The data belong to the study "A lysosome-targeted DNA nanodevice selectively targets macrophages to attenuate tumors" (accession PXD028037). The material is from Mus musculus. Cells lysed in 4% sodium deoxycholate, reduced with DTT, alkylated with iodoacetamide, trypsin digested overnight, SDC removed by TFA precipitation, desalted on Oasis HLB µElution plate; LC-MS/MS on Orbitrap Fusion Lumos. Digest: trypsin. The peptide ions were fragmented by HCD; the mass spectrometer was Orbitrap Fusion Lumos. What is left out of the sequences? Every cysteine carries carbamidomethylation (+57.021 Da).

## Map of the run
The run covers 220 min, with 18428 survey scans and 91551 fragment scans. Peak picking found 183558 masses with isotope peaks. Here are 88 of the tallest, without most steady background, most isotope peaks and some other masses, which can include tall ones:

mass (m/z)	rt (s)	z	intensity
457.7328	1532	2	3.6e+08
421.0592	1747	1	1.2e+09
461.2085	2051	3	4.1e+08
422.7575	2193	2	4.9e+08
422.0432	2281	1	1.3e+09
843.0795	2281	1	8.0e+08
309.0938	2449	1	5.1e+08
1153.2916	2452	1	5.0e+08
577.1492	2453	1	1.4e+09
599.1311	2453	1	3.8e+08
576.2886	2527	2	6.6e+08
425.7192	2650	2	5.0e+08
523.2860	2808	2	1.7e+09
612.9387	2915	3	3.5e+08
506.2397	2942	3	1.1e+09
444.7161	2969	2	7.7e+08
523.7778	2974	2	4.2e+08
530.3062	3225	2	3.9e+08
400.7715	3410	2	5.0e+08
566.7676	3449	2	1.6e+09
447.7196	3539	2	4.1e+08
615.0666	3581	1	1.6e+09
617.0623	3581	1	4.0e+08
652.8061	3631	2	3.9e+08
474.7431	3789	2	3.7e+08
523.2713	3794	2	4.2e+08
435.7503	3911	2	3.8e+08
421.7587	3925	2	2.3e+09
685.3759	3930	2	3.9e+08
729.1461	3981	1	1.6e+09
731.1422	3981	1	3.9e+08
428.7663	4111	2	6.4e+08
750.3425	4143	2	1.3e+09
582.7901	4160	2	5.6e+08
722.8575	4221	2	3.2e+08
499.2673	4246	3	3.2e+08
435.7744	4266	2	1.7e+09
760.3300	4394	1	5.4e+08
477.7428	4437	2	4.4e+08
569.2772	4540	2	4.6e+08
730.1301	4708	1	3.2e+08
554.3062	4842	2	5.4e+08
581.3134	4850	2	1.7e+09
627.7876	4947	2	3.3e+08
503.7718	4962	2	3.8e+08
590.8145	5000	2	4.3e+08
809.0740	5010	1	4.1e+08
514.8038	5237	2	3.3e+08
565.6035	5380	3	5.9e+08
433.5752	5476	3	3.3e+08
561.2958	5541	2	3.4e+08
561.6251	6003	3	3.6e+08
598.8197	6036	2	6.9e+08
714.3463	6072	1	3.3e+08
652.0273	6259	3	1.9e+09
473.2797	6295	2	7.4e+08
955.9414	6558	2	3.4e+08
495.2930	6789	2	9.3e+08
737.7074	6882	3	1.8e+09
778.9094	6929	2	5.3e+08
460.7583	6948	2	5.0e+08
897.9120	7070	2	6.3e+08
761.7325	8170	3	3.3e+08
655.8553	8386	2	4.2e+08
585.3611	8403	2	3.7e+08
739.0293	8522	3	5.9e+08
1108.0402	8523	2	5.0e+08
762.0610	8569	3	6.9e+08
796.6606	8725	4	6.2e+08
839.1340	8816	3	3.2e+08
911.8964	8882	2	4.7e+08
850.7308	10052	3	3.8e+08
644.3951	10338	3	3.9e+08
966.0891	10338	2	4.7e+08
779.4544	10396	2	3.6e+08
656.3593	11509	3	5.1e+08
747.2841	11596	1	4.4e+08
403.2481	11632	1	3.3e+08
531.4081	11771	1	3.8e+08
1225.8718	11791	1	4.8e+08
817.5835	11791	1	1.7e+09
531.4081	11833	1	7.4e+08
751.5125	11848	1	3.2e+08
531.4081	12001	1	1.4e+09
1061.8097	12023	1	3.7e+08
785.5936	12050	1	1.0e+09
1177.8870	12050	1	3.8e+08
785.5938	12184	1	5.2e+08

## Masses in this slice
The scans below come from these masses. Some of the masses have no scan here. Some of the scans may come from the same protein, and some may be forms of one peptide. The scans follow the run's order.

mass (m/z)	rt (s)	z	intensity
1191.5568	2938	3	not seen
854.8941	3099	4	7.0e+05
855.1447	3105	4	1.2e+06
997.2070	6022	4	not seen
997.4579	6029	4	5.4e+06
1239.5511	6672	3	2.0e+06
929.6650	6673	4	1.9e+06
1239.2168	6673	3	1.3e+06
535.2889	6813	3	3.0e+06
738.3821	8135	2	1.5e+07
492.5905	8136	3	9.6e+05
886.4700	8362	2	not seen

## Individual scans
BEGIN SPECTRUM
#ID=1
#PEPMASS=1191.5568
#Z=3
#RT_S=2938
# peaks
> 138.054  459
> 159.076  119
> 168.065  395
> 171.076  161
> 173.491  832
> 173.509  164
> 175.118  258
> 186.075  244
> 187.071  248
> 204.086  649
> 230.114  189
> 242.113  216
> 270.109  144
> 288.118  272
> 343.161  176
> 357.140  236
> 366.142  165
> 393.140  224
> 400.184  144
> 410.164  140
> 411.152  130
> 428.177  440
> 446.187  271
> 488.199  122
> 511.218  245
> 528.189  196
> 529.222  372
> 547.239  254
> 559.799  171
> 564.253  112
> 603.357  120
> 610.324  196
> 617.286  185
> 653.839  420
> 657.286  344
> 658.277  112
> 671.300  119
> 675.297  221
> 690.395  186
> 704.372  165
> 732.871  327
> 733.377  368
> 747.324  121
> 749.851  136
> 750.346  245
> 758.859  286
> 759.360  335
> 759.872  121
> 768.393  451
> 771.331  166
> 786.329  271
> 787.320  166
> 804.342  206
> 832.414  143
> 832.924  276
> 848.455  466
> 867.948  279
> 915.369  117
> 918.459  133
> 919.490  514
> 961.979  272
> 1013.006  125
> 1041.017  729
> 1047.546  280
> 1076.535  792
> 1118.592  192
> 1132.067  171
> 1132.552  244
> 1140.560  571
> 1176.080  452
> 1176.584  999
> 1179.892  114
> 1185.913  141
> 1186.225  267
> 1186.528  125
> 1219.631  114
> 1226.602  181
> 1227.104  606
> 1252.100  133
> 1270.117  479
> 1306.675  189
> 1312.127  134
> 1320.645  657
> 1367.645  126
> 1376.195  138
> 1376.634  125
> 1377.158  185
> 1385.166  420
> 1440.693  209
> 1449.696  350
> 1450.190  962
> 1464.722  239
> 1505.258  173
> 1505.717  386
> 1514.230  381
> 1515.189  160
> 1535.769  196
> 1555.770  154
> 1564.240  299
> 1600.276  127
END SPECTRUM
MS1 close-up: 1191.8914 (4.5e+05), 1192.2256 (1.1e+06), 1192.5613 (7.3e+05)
Leading candidate: GETSATQEETSTAQAGTSTAQAGTSTAQAGTSTAQKR, very high
Explained peaks: y25++ M+1 (1176.584), y30++ M+1 (1450.190), y23++ (1076.535), y22++ (1041.017), y28++ (1320.645), y24++ (1140.560), y9+ (919.490), y27++ (1270.117), y8+ (848.455), y25++ (1176.080), y16++ (768.393), b5-H2O+ (428.177), y13++ (653.839), y29++ (1385.166), b6-H2O+ (529.222), y15++ M+1 (733.377), y30++ (1449.696), b7-H2O+ (657.286), y15++ (732.871), y32++ (1564.240), y10+ (1047.546), y18++ (867.948), b3+ (288.118), y20++ (961.979), b8-H2O+ (786.329), b5+ (446.187), y1+ (175.118), b6+ (547.239), b2+ (187.071), y15+ (1464.722), b4-H2O+ (357.140), b7+ (675.297), y30-H2O++ (1440.693), b8+ (804.342), y12++ (610.324), y16+ (1535.769), y11+ (1118.592), int TQ (230.114), y13+ (1306.675), y6+ (690.395), y26++ (1226.602), y24-NH3++ (1132.067), y11++ (559.799), b8-NH3+ (787.320), y14++ (704.372), b3-H2O+ (270.109), y17++ (832.414), y28-NH3++ (1312.127), y19++ (918.459), y29-NH3++ (1376.634), int TQEE (488.199), y16-NH3++ (759.872), y5+ (603.357), a2+ (159.076), b9-H2O+ (915.369), y12+ (1219.631), b7-NH3+ (658.277)

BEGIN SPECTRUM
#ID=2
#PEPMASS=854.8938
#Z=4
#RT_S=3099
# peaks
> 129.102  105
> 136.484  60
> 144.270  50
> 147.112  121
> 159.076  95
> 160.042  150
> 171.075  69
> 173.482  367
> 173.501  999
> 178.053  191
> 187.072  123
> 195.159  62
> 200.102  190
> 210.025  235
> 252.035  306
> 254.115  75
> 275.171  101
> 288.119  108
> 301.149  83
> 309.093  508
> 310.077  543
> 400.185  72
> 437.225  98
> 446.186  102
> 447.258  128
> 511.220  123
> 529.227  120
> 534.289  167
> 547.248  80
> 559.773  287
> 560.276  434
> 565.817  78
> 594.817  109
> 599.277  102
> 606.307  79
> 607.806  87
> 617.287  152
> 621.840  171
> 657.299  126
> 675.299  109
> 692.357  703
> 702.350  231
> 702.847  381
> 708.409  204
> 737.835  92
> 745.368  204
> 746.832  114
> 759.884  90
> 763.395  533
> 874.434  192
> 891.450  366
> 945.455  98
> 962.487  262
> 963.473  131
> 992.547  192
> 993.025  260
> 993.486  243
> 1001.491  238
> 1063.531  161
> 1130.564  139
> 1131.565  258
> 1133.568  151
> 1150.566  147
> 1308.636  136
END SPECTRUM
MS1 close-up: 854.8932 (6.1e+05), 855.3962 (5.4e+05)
Relative to scan 1, this peptide measures about 156.10 Da lighter. Recurring here: that scan's b2+, b3+, b5+ and b7+. Shifted by that mass: that scan's y5+ to 447.258 (y4+ here), y6+ to 534.289 (y5+ here), y8+ to 692.357 (y7+ here), y9+ to 763.395 (y8+ here), y10+ to 891.450 (y9+ here).
Leading candidate: GETSATQEETSTAQAGTSTAQAGTSTAQAGTSTAQK, high
Explained peaks: y7+ (692.357), y8+ (763.395), y9+ (891.450), y10+ (962.487), y16-H2O++ (745.368), y9-NH3+ (874.434), y5+ (534.289), y11+ (1063.531), y12+ (1150.566), y14+ (1308.636), y4+ (447.258), b2+ (187.072), y1+ (147.112), b6-H2O+ (529.227), b7+ (675.299), b3+ (288.119), y1-H2O+ (129.102), b5+ (446.186), y2+ (275.171), y9-H2O++ (437.225), y10-NH3+ (945.455), a2+ (159.076), int ATQ (301.149)

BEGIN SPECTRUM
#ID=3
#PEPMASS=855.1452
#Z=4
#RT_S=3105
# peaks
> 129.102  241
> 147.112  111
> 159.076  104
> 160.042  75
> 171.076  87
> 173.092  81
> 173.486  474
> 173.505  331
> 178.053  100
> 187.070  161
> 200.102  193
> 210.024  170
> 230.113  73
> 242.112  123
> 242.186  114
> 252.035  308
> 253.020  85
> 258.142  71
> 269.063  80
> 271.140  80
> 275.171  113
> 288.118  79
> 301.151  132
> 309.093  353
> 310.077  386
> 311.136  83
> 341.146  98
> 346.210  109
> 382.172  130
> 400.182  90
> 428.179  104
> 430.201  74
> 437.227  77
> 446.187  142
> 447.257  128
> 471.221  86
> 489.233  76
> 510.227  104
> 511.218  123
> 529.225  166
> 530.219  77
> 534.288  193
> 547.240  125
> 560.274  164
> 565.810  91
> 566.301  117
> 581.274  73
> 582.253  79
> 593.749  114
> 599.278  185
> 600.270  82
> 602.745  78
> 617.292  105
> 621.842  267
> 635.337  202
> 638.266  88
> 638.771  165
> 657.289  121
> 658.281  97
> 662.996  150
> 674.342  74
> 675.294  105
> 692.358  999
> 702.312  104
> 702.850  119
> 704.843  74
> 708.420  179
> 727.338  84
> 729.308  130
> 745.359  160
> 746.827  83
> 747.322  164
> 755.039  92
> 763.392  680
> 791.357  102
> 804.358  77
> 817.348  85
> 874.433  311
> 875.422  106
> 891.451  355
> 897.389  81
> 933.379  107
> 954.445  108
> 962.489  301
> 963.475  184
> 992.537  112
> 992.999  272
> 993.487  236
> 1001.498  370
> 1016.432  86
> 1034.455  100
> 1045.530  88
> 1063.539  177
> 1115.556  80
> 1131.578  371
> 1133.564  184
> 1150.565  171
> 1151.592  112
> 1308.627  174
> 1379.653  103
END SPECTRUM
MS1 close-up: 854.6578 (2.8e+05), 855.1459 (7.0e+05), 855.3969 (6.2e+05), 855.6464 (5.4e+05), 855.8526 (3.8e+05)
Leading candidate: GETSATQEETSTAQAGTSTAQAGTSTAQAGTSTAQK as its M+1 isotope, very high
Explained peaks: y7+ (692.358), y8+ (763.392), y9+ (891.451), y9-NH3+ (874.433), y10+ (962.489), y1-H2O+ (129.102), y6+ (635.337), int AQ (200.102), y5+ (534.288), y11+ (1063.539), y14+ (1308.627), y12+ (1150.565), b6-H2O+ (529.225), b2+ (187.070), y16-H2O++ (745.359), b5+ (446.187), int ATQ (301.151), y4+ (447.257), b6+ (547.240), b7-H2O+ (657.289), y2+ (275.171), y1+ (147.112), y3+ (346.210), y21-NH3++ (954.445), b9+ (933.379), y19-NH3++ (875.422), b7+ (675.294), b5-H2O+ (428.179), a2+ (159.076), y15+ (1379.653), y11-H2O+ (1045.530), b10-H2O+ (1016.432), int AT (173.092), int AQA (271.140), b3+ (288.118), y9-H2O++ (437.227), y7-H2O+ (674.342), int TQ (230.113), y2-NH3+ (258.142)

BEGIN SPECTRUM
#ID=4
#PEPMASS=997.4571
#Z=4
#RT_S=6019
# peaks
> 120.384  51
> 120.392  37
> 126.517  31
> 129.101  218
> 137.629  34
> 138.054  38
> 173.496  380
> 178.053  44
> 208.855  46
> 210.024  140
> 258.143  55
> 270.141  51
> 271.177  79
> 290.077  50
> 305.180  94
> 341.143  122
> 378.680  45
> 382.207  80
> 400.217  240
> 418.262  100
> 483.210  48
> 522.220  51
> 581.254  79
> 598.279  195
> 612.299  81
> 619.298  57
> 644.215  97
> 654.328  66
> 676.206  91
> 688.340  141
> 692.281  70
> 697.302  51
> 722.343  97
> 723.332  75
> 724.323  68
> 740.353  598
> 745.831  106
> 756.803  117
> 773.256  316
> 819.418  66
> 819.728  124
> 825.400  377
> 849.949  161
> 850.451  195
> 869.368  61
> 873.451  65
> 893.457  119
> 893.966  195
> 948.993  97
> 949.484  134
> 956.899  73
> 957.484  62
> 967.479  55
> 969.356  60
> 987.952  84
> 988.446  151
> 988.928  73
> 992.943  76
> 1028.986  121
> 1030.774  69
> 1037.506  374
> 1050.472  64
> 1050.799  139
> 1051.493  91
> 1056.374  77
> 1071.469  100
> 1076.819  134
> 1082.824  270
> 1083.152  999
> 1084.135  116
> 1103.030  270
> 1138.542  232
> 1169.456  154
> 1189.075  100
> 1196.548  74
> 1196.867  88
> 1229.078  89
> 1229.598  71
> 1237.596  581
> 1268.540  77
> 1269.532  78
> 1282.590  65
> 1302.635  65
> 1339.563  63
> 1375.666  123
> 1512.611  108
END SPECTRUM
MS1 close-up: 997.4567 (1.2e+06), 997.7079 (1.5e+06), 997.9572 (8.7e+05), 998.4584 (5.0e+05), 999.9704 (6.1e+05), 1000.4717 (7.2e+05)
Leading candidate: AAKEPDQPPCCEEPTAMCQSPILHSSSSASSNILSAK as its M+1 isotope, high
Explained peaks: y30+++ M+1 (1083.152), b7+ (740.353), y24++ (1237.596), y24+++ (825.400), y20++ (1037.506), int PPCCEE (773.256), y30+++ (1082.824), y21++ (1103.030), b4+ (400.217), y22++ (1138.542), y1-H2O+ (129.101), y18++ M+1 (893.966), y17++ M+1 (850.451), y17++ (849.949), y14++ (688.340), y29+++ M+1 (1050.799), y14+ (1375.666), int PDQ (341.143), y20-NH3++ (1028.986), y18++ (893.457), b13++ (756.803), b13+ (1512.611), y23++ (1189.075), y4+ (418.262), b7-H2O+ (722.343), int PPCCE (644.215), y19-NH3++ (948.993), y3+ (305.180), int PCCEE (676.206), y24-NH3++ (1229.078), b6+ (612.299), b4-H2O+ (382.207), b3+ (271.177), precursor-NH3++++ (992.943), b7-NH3+ (723.332), b17++ (956.899), b12++ (692.281), y9-NH3+ (873.451), y29+++ (1050.472), y19++ (957.484), int KE (258.143), int PTA (270.141), int CE (290.077)

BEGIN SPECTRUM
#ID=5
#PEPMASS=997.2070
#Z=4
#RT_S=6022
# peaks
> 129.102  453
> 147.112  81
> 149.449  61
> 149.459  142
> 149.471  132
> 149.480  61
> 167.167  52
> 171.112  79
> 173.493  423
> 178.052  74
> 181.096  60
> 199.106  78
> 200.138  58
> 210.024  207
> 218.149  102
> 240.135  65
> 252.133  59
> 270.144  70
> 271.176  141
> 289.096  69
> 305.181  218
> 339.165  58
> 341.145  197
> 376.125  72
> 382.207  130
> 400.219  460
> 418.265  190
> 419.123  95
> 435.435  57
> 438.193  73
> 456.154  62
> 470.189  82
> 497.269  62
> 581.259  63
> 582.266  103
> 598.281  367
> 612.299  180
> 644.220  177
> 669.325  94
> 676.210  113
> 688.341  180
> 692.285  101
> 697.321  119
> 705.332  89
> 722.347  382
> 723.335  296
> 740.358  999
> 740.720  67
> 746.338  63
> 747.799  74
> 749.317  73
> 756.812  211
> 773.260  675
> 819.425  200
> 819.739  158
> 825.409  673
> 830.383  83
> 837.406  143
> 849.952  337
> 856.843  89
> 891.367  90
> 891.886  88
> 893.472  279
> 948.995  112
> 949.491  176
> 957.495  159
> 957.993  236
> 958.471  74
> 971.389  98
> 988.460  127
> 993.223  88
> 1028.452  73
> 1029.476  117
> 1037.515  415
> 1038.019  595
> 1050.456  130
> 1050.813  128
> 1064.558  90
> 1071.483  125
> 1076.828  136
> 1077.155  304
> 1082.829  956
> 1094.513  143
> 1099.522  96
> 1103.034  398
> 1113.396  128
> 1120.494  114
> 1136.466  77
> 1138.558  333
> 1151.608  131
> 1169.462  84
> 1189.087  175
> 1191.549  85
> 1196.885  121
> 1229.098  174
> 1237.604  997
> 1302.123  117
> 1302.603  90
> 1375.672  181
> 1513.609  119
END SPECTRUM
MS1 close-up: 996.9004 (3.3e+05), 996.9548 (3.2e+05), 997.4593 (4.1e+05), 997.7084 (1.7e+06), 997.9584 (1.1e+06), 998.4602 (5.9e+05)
Leading candidate: AAKEPDQPPCCEEPTAMCQSPILHSSSSASSNILSAK, very high
Explained peaks: b7+ (740.358), y24++ (1237.604), y30+++ (1082.829), int PPCCEE (773.260), y24+++ (825.409), y20++ M+1 (1038.019), b4+ (400.219), y1-H2O+ (129.102), y20++ (1037.515), y21++ (1103.034), b7-H2O+ (722.347), y17++ (849.952), y22++ (1138.558), b7-NH3+ (723.335), y18++ (893.472), y19++ M+1 (957.993), y3+ (305.181), b13++ (756.812), int PDQ (341.145), y4+ (418.265), y14+ (1375.672), b6+ (612.299), y14++ (688.341), int PPCCE (644.220), y19-NH3++ M+1 (949.491), y23++ (1189.087), y24-NH3++ (1229.098), y19++ (957.495), b8+ (837.406), b10+ (1094.513), b3+ (271.176), y12+ (1151.608), y29+++ (1050.456), b4-H2O+ (382.207), y25++ (1302.123), int PCCEE (676.210), y19-NH3++ (948.995), y2+ (218.149), b12++ (692.285), int CEE (419.123), y11+ (1064.558), b16++ (891.367), int EPDQ (470.189), y1+ (147.112), int PT-CO (171.112), int PT (199.106), b13-H2O++ (747.799), int CQS (376.125), int PTA (270.144), int CQ (289.096), b5-H2O++ (240.135), b5+ (497.269), int PT-H2O (181.096), int PTA-H2O (252.133), y2-H2O+ (200.138)

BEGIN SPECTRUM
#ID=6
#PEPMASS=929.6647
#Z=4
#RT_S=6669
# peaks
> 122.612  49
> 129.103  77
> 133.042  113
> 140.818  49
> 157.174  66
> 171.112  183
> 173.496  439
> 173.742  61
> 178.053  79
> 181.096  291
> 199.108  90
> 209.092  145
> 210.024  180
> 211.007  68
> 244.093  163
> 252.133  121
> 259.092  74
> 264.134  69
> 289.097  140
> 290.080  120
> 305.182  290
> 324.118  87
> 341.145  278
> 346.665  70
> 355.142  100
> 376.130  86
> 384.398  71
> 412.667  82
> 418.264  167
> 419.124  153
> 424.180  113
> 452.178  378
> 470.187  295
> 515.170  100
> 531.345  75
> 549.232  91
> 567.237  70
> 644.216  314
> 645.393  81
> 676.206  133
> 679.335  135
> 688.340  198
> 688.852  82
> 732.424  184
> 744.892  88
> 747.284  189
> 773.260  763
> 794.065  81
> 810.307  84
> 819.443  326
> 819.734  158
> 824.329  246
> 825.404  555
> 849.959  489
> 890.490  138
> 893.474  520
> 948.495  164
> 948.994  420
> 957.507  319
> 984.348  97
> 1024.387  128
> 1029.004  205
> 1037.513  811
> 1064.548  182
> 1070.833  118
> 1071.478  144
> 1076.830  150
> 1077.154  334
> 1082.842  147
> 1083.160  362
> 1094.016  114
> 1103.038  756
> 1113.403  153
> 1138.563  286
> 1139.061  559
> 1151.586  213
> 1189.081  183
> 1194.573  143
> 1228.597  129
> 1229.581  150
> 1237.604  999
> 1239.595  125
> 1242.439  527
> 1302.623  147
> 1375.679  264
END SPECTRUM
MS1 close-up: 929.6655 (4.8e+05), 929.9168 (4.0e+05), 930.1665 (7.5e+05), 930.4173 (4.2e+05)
Against scan 5, this peptide measures about 270.17 Da lighter. The peaks in common include that scan's y19++, y20++, y21++, y22++, y23++, y24++, y24+++ and y30+++. Shifted by that mass: scan 5's b7+ to 470.187 (b4+ here), b8+ to 567.237 (b5+ here), b10+ to 824.329 (b7+ here).
Leading candidate: EPDQPPCCEEPTAMCQSPILHSSSSASSNILSAK, very high
Explained peaks: y24++ (1237.604), y20++ (1037.513), int PPCCEE (773.260), y21++ (1103.038), y22++ M+1 (1139.061), y24+++ (825.404), b10+ (1242.439), y18++ (893.474), y17++ (849.959), y19-NH3++ (948.994), b4-H2O+ (452.178), y8+ (819.443), y19++ (957.507), int PPCCE (644.216), b4+ (470.187), y3+ (305.182), y22++ (1138.563), int PDQ (341.145), y14+ (1375.679), b7+ (824.329), y12+ (1151.586), y20-NH3++ (1029.004), y14++ (688.340), y7+ (732.424), y23++ (1189.081), y11+ (1064.548), y4+ (418.264), y19-H2O++ (948.495), int DQ (244.093), b9+ (1113.403), int CEE (419.124), y30+++ (1082.842), b2-H2O+ (209.092), int CQ (289.097), y9+ (890.490), y14-H2O++ (679.335), int PCCEE (676.206), y24-H2O++ (1228.597), int CE (290.080), y21-H2O++ (1094.016), immonium C(cam) (133.042), int PPC (355.142), int PPCC (515.170), b8+ (984.348), b5-H2O+ (549.232), a2+ (199.108), y15++ (744.892), b3-H2O+ (324.118), int CQS (376.130), y6+ (645.393), y1-H2O+ (129.103), y5+ (531.345), int EE (259.092), b5+ (567.237)

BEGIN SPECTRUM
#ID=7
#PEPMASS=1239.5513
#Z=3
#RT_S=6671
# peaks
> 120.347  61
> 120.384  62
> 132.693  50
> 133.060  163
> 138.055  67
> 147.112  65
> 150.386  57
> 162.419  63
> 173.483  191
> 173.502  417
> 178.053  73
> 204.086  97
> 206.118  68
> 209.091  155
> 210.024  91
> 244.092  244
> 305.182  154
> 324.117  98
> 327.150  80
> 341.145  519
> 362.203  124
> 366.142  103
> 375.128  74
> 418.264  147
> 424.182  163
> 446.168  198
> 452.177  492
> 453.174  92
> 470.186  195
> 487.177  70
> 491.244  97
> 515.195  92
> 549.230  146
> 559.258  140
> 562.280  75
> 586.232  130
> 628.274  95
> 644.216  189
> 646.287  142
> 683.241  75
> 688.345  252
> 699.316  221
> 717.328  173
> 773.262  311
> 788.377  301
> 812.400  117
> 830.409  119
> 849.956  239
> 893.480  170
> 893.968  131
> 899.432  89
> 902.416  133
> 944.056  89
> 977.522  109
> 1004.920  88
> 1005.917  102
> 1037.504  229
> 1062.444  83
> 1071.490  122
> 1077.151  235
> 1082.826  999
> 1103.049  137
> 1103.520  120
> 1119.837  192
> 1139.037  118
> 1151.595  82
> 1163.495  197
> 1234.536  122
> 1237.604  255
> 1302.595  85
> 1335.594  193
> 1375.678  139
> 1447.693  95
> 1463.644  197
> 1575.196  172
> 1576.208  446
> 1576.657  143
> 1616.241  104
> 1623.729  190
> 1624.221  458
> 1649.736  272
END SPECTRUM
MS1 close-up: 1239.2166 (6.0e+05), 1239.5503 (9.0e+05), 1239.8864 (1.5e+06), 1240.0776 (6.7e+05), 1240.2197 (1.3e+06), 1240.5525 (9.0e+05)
Leading candidate: EPDQPPCCEEPTAMCQSPILHSSSSASSNILSAK as its M+1 isotope, high
Explained peaks: int PDQ (341.145), b4-H2O+ (452.177), y30++ M+1 (1624.221), int PPCCEE (773.262), y24++ (1237.604), y14++ (688.345), y17++ (849.956), y20++ (1037.504), b4+ (470.186), y30++ (1623.729), int PPCCE (644.216), y29++ (1575.196), y18++ (893.480), b2-H2O+ (209.091), y3+ (305.182), y4+ (418.264), b5-H2O+ (549.230), b6-H2O+ (646.287), y14+ (1375.678), y21++ (1103.049), y10+ (977.522), b3-H2O+ (324.117), y12+ (1151.595), y1+ (147.112)

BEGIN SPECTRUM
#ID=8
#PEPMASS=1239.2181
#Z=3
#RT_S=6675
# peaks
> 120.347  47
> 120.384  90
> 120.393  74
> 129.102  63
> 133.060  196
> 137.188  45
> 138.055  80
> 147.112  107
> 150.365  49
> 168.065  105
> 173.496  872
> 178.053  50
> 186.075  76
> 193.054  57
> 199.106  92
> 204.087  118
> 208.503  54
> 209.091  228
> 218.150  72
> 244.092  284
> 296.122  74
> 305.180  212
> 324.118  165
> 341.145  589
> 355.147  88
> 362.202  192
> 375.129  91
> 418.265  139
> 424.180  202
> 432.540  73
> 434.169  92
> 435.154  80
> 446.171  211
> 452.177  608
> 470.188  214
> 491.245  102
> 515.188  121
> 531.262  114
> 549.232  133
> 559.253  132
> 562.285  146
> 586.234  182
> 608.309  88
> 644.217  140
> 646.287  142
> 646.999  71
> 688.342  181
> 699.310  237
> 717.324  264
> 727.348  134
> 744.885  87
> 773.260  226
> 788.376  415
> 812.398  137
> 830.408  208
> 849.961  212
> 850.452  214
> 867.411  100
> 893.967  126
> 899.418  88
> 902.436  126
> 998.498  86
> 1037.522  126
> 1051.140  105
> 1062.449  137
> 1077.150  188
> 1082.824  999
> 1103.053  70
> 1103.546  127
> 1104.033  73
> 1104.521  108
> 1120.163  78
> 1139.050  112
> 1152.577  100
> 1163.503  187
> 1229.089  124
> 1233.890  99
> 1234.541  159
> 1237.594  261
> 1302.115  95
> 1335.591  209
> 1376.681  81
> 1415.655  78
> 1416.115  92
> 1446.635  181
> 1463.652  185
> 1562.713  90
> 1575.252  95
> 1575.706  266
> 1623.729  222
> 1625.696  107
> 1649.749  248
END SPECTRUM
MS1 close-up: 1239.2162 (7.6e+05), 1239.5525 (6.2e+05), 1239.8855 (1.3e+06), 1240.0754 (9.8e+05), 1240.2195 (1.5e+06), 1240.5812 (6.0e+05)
The same neutral mass as scan 6, at another charge and at about the same time. Recurring here: that scan's y3+, y4+, y14++, y15++, y17++, y20++, y21++ and y24++.
Leading candidate: EPDQPPCCEEPTAMCQSPILHSSSSASSNILSAK, high
Explained peaks: b4-H2O+ (452.177), int PDQ (341.145), y24++ (1237.594), b2-H2O+ (209.091), int PPCCEE (773.260), y30++ (1623.729), b4+ (470.188), y17++ (849.961), y3+ (305.180), y27++ (1446.635), y14++ (688.342), b3-H2O+ (324.118), b6-H2O+ (646.287), int PPCCE (644.217), y4+ (418.265), b5-H2O+ (549.232), y21++ M+1 (1103.546), y20++ (1037.522), y24-NH3++ (1229.089), y1+ (147.112), y25++ (1302.115), a2+ (199.106), y15++ (744.885), y2+ (218.150), y21++ (1103.053), y1-H2O+ (129.102)

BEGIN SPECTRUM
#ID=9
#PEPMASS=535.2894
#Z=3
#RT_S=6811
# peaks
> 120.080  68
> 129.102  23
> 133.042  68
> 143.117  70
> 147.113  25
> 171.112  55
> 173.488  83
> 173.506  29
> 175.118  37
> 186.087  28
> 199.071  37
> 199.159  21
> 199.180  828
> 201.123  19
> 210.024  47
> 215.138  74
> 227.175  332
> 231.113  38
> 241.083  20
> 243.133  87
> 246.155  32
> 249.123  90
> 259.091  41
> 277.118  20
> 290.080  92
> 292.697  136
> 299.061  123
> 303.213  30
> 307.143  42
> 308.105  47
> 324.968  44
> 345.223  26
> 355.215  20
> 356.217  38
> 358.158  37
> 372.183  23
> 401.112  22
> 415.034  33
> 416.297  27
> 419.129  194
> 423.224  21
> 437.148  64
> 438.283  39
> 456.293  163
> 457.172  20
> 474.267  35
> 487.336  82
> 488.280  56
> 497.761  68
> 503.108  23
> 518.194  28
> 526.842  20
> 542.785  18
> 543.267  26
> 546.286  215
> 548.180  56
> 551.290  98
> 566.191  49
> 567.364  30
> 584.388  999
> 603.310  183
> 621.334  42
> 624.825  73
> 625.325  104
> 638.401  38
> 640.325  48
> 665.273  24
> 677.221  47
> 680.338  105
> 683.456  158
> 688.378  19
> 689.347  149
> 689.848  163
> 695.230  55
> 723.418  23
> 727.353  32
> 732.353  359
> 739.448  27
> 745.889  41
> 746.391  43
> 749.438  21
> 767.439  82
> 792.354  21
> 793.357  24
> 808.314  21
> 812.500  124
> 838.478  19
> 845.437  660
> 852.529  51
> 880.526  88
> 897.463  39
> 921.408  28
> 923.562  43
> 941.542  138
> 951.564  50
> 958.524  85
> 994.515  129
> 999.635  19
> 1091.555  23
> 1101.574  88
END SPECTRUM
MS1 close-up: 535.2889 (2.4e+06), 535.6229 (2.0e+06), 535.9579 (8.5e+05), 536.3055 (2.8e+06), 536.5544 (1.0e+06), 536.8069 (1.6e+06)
Leading candidate: LIEFCEEVPALRK, very high
Explained peaks: y5+ (584.388), a2+ (199.180), b2+ (227.175), y11++ M+1 (689.848), y6+ (683.456), y11++ (689.347), y8+ (941.542), y5++ (292.697), y7+ (812.500), y11-H2O++ (680.338), y10++ M+1 (625.325), y9++ (551.290), int CE (290.080), int EF-CO (249.123), y9+ (1101.574), int IE (243.133), y4+ (487.336), int IE-CO (215.138), y10++ (624.825), immonium F (120.080), immonium C(cam) (133.042), int EFC (437.148), int EFCE (566.191), int FC (308.105), y12++ M+1 (746.391), y12++ (745.889), int EE (259.091), int PALR (438.283), b3+ (356.217), int EEV (358.158), y2+ (303.213), y5-NH3+ (567.364), int CEEV (518.194), b7+ (921.408), y3+ (416.297), y1+ (147.113), y1-H2O+ (129.102), b6+ (792.354), int EF (277.118), int EE-H2O (241.083)

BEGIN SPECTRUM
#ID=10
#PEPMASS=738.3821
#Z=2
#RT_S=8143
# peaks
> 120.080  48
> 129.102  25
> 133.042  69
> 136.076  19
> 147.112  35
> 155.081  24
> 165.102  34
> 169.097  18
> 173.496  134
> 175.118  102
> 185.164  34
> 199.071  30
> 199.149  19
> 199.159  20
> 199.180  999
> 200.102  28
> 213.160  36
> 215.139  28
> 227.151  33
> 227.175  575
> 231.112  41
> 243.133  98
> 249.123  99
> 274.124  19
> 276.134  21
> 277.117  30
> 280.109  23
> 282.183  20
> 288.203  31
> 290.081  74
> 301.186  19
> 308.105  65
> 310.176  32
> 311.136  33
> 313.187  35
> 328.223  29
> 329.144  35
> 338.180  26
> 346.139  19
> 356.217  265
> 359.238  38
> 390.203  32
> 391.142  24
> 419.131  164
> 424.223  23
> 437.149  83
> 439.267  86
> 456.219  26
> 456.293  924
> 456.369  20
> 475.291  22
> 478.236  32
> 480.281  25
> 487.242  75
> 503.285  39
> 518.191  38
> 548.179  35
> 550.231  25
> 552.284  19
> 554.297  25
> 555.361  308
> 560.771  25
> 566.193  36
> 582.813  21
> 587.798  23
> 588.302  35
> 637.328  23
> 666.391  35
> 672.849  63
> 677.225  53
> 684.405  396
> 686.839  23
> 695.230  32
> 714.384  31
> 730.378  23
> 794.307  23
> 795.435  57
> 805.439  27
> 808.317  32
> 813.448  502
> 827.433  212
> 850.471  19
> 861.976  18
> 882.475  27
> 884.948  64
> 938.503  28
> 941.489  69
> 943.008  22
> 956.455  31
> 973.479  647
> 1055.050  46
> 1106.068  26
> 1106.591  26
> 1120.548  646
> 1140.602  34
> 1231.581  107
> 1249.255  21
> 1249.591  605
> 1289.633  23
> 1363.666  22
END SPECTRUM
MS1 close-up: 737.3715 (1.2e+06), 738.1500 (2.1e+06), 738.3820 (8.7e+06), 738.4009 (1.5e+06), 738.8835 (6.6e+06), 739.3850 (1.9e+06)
Compared with scan 9, this peptide measures about 128.10 Da lighter. Recurring here: that scan's b2+ and b3+. Moved by the same mass: that scan's y2+ to 175.118 (y1+ here), y3+ to 288.203 (y2+ here), y4+ to 359.238 (y3+ here), y5+ to 456.293 (y4+ here), y6+ to 555.361 (y5+ here).
Leading candidate: LIEFCEEVPALR, very high
Explained peaks: a2+ (199.180), y4+ (456.293), y8+ (973.479), y9+ (1120.548), y10+ (1249.591), b2+ (227.175), y7+ (813.448), y6+ (684.405), y5+ (555.361), b3+ (356.217), y10-H2O+ (1231.581), y1+ (175.118), int EF-CO (249.123), int IE (243.133), y4-NH3+ (439.267), int EFC (437.149), y8++ (487.242), int CE (290.081), immonium C(cam) (133.042), int FC (308.105), y7-H2O+ (795.435), immonium F (120.080), b4+ (503.285), y3+ (359.238), int CEEV (518.191), int EFCE (566.193), y6-H2O+ (666.391), y8-H2O++ (478.236), int IEF (390.203), y2+ (288.203), y8-NH3+ (956.455), int EF (277.117), a3+ (328.223), int IE-CO (215.139), y9++ (560.771), int IEFC (550.231), int FC-CO (280.109), a4+ (475.291), int PAL (282.183), int PA (169.097)

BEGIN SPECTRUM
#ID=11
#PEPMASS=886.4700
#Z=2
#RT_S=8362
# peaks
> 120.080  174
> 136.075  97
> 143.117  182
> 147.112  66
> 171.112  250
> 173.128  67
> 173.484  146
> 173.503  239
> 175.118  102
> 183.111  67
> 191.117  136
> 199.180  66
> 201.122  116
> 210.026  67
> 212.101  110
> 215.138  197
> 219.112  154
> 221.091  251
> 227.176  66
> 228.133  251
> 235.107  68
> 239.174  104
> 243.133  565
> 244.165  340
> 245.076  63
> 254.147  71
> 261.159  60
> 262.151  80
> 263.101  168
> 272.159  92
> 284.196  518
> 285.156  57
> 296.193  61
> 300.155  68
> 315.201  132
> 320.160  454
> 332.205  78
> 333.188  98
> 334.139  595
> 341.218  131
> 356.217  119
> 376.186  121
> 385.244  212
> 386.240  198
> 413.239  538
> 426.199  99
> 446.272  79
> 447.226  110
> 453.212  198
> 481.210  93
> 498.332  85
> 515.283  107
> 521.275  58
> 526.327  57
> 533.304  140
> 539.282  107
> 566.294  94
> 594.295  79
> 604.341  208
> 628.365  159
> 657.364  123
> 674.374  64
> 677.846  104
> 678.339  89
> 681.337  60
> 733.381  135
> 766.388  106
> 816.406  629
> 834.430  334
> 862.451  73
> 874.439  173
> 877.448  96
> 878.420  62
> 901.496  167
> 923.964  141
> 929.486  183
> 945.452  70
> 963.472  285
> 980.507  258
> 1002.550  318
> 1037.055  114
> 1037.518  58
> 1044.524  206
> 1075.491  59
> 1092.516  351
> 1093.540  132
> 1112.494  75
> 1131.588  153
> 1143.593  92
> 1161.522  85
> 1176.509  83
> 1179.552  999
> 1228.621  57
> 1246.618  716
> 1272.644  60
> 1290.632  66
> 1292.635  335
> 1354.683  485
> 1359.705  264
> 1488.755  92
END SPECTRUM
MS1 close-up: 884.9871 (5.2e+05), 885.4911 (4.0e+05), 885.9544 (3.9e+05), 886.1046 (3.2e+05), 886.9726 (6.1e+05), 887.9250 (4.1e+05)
Leading candidate: GILEIN[+0.9840]ETSSVLEAAPK, very high
Explained peaks: y12+ (1246.618), b4+ (413.239), b3+ (284.196), y2+ (244.165), y10+ (1002.550), y13+ (1359.705), b2+ (171.112), a4+ (385.244), y4+ (386.240), a2+ (143.117), y9+ (901.496), y6+ (628.365), y11+ (1131.588), y3+ (315.201), int ILE (356.217), y5+ (515.283), precursor-H2O++ (877.448), y11++ (566.294), y14+ (1488.755), y1+ (147.112), y12-H2O+ (1228.621), b5+ (526.327)

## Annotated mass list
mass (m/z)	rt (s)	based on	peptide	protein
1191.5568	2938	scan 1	GETSATQEETSTAQAGTSTAQAGTSTAQAGTSTAQKR	Ifi211
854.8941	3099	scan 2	GETSATQEETSTAQAGTSTAQAGTSTAQAGTSTAQK	Ifi211
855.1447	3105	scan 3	GETSATQEETSTAQAGTSTAQAGTSTAQAGTSTAQK as its M+1 isotope	Ifi211
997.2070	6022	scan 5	AAKEPDQPPCCEEPTAMCQSPILHSSSSASSNILSAK	Ifi211
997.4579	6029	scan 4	AAKEPDQPPCCEEPTAMCQSPILHSSSSASSNILSAK as its M+1 isotope	Ifi211
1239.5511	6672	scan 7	EPDQPPCCEEPTAMCQSPILHSSSSASSNILSAK as its M+1 isotope	Ifi211
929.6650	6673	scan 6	EPDQPPCCEEPTAMCQSPILHSSSSASSNILSAK	Ifi211
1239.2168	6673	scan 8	EPDQPPCCEEPTAMCQSPILHSSSSASSNILSAK	Ifi211
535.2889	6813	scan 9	LIEFCEEVPALRK	Ifi211
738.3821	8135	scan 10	LIEFCEEVPALR	Ifi211
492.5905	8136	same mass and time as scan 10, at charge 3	LIEFCEEVPALR	Ifi211
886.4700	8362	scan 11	GILEIN[+0.9840]ETSSVLEAAPK	Ifi211 (or a close relative)

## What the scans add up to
- Scans 1, 2, 3, 4, 5, 6, 7, 8, 9, 10 and 11: 7 peptides of Interferon-activable protein 211 (Ifi211, P0DOV1). These scans cover residues 65-77, 120-156, 171-207 and 293-309 of its 425 residues. 1 of the peptides could also come from a close relative.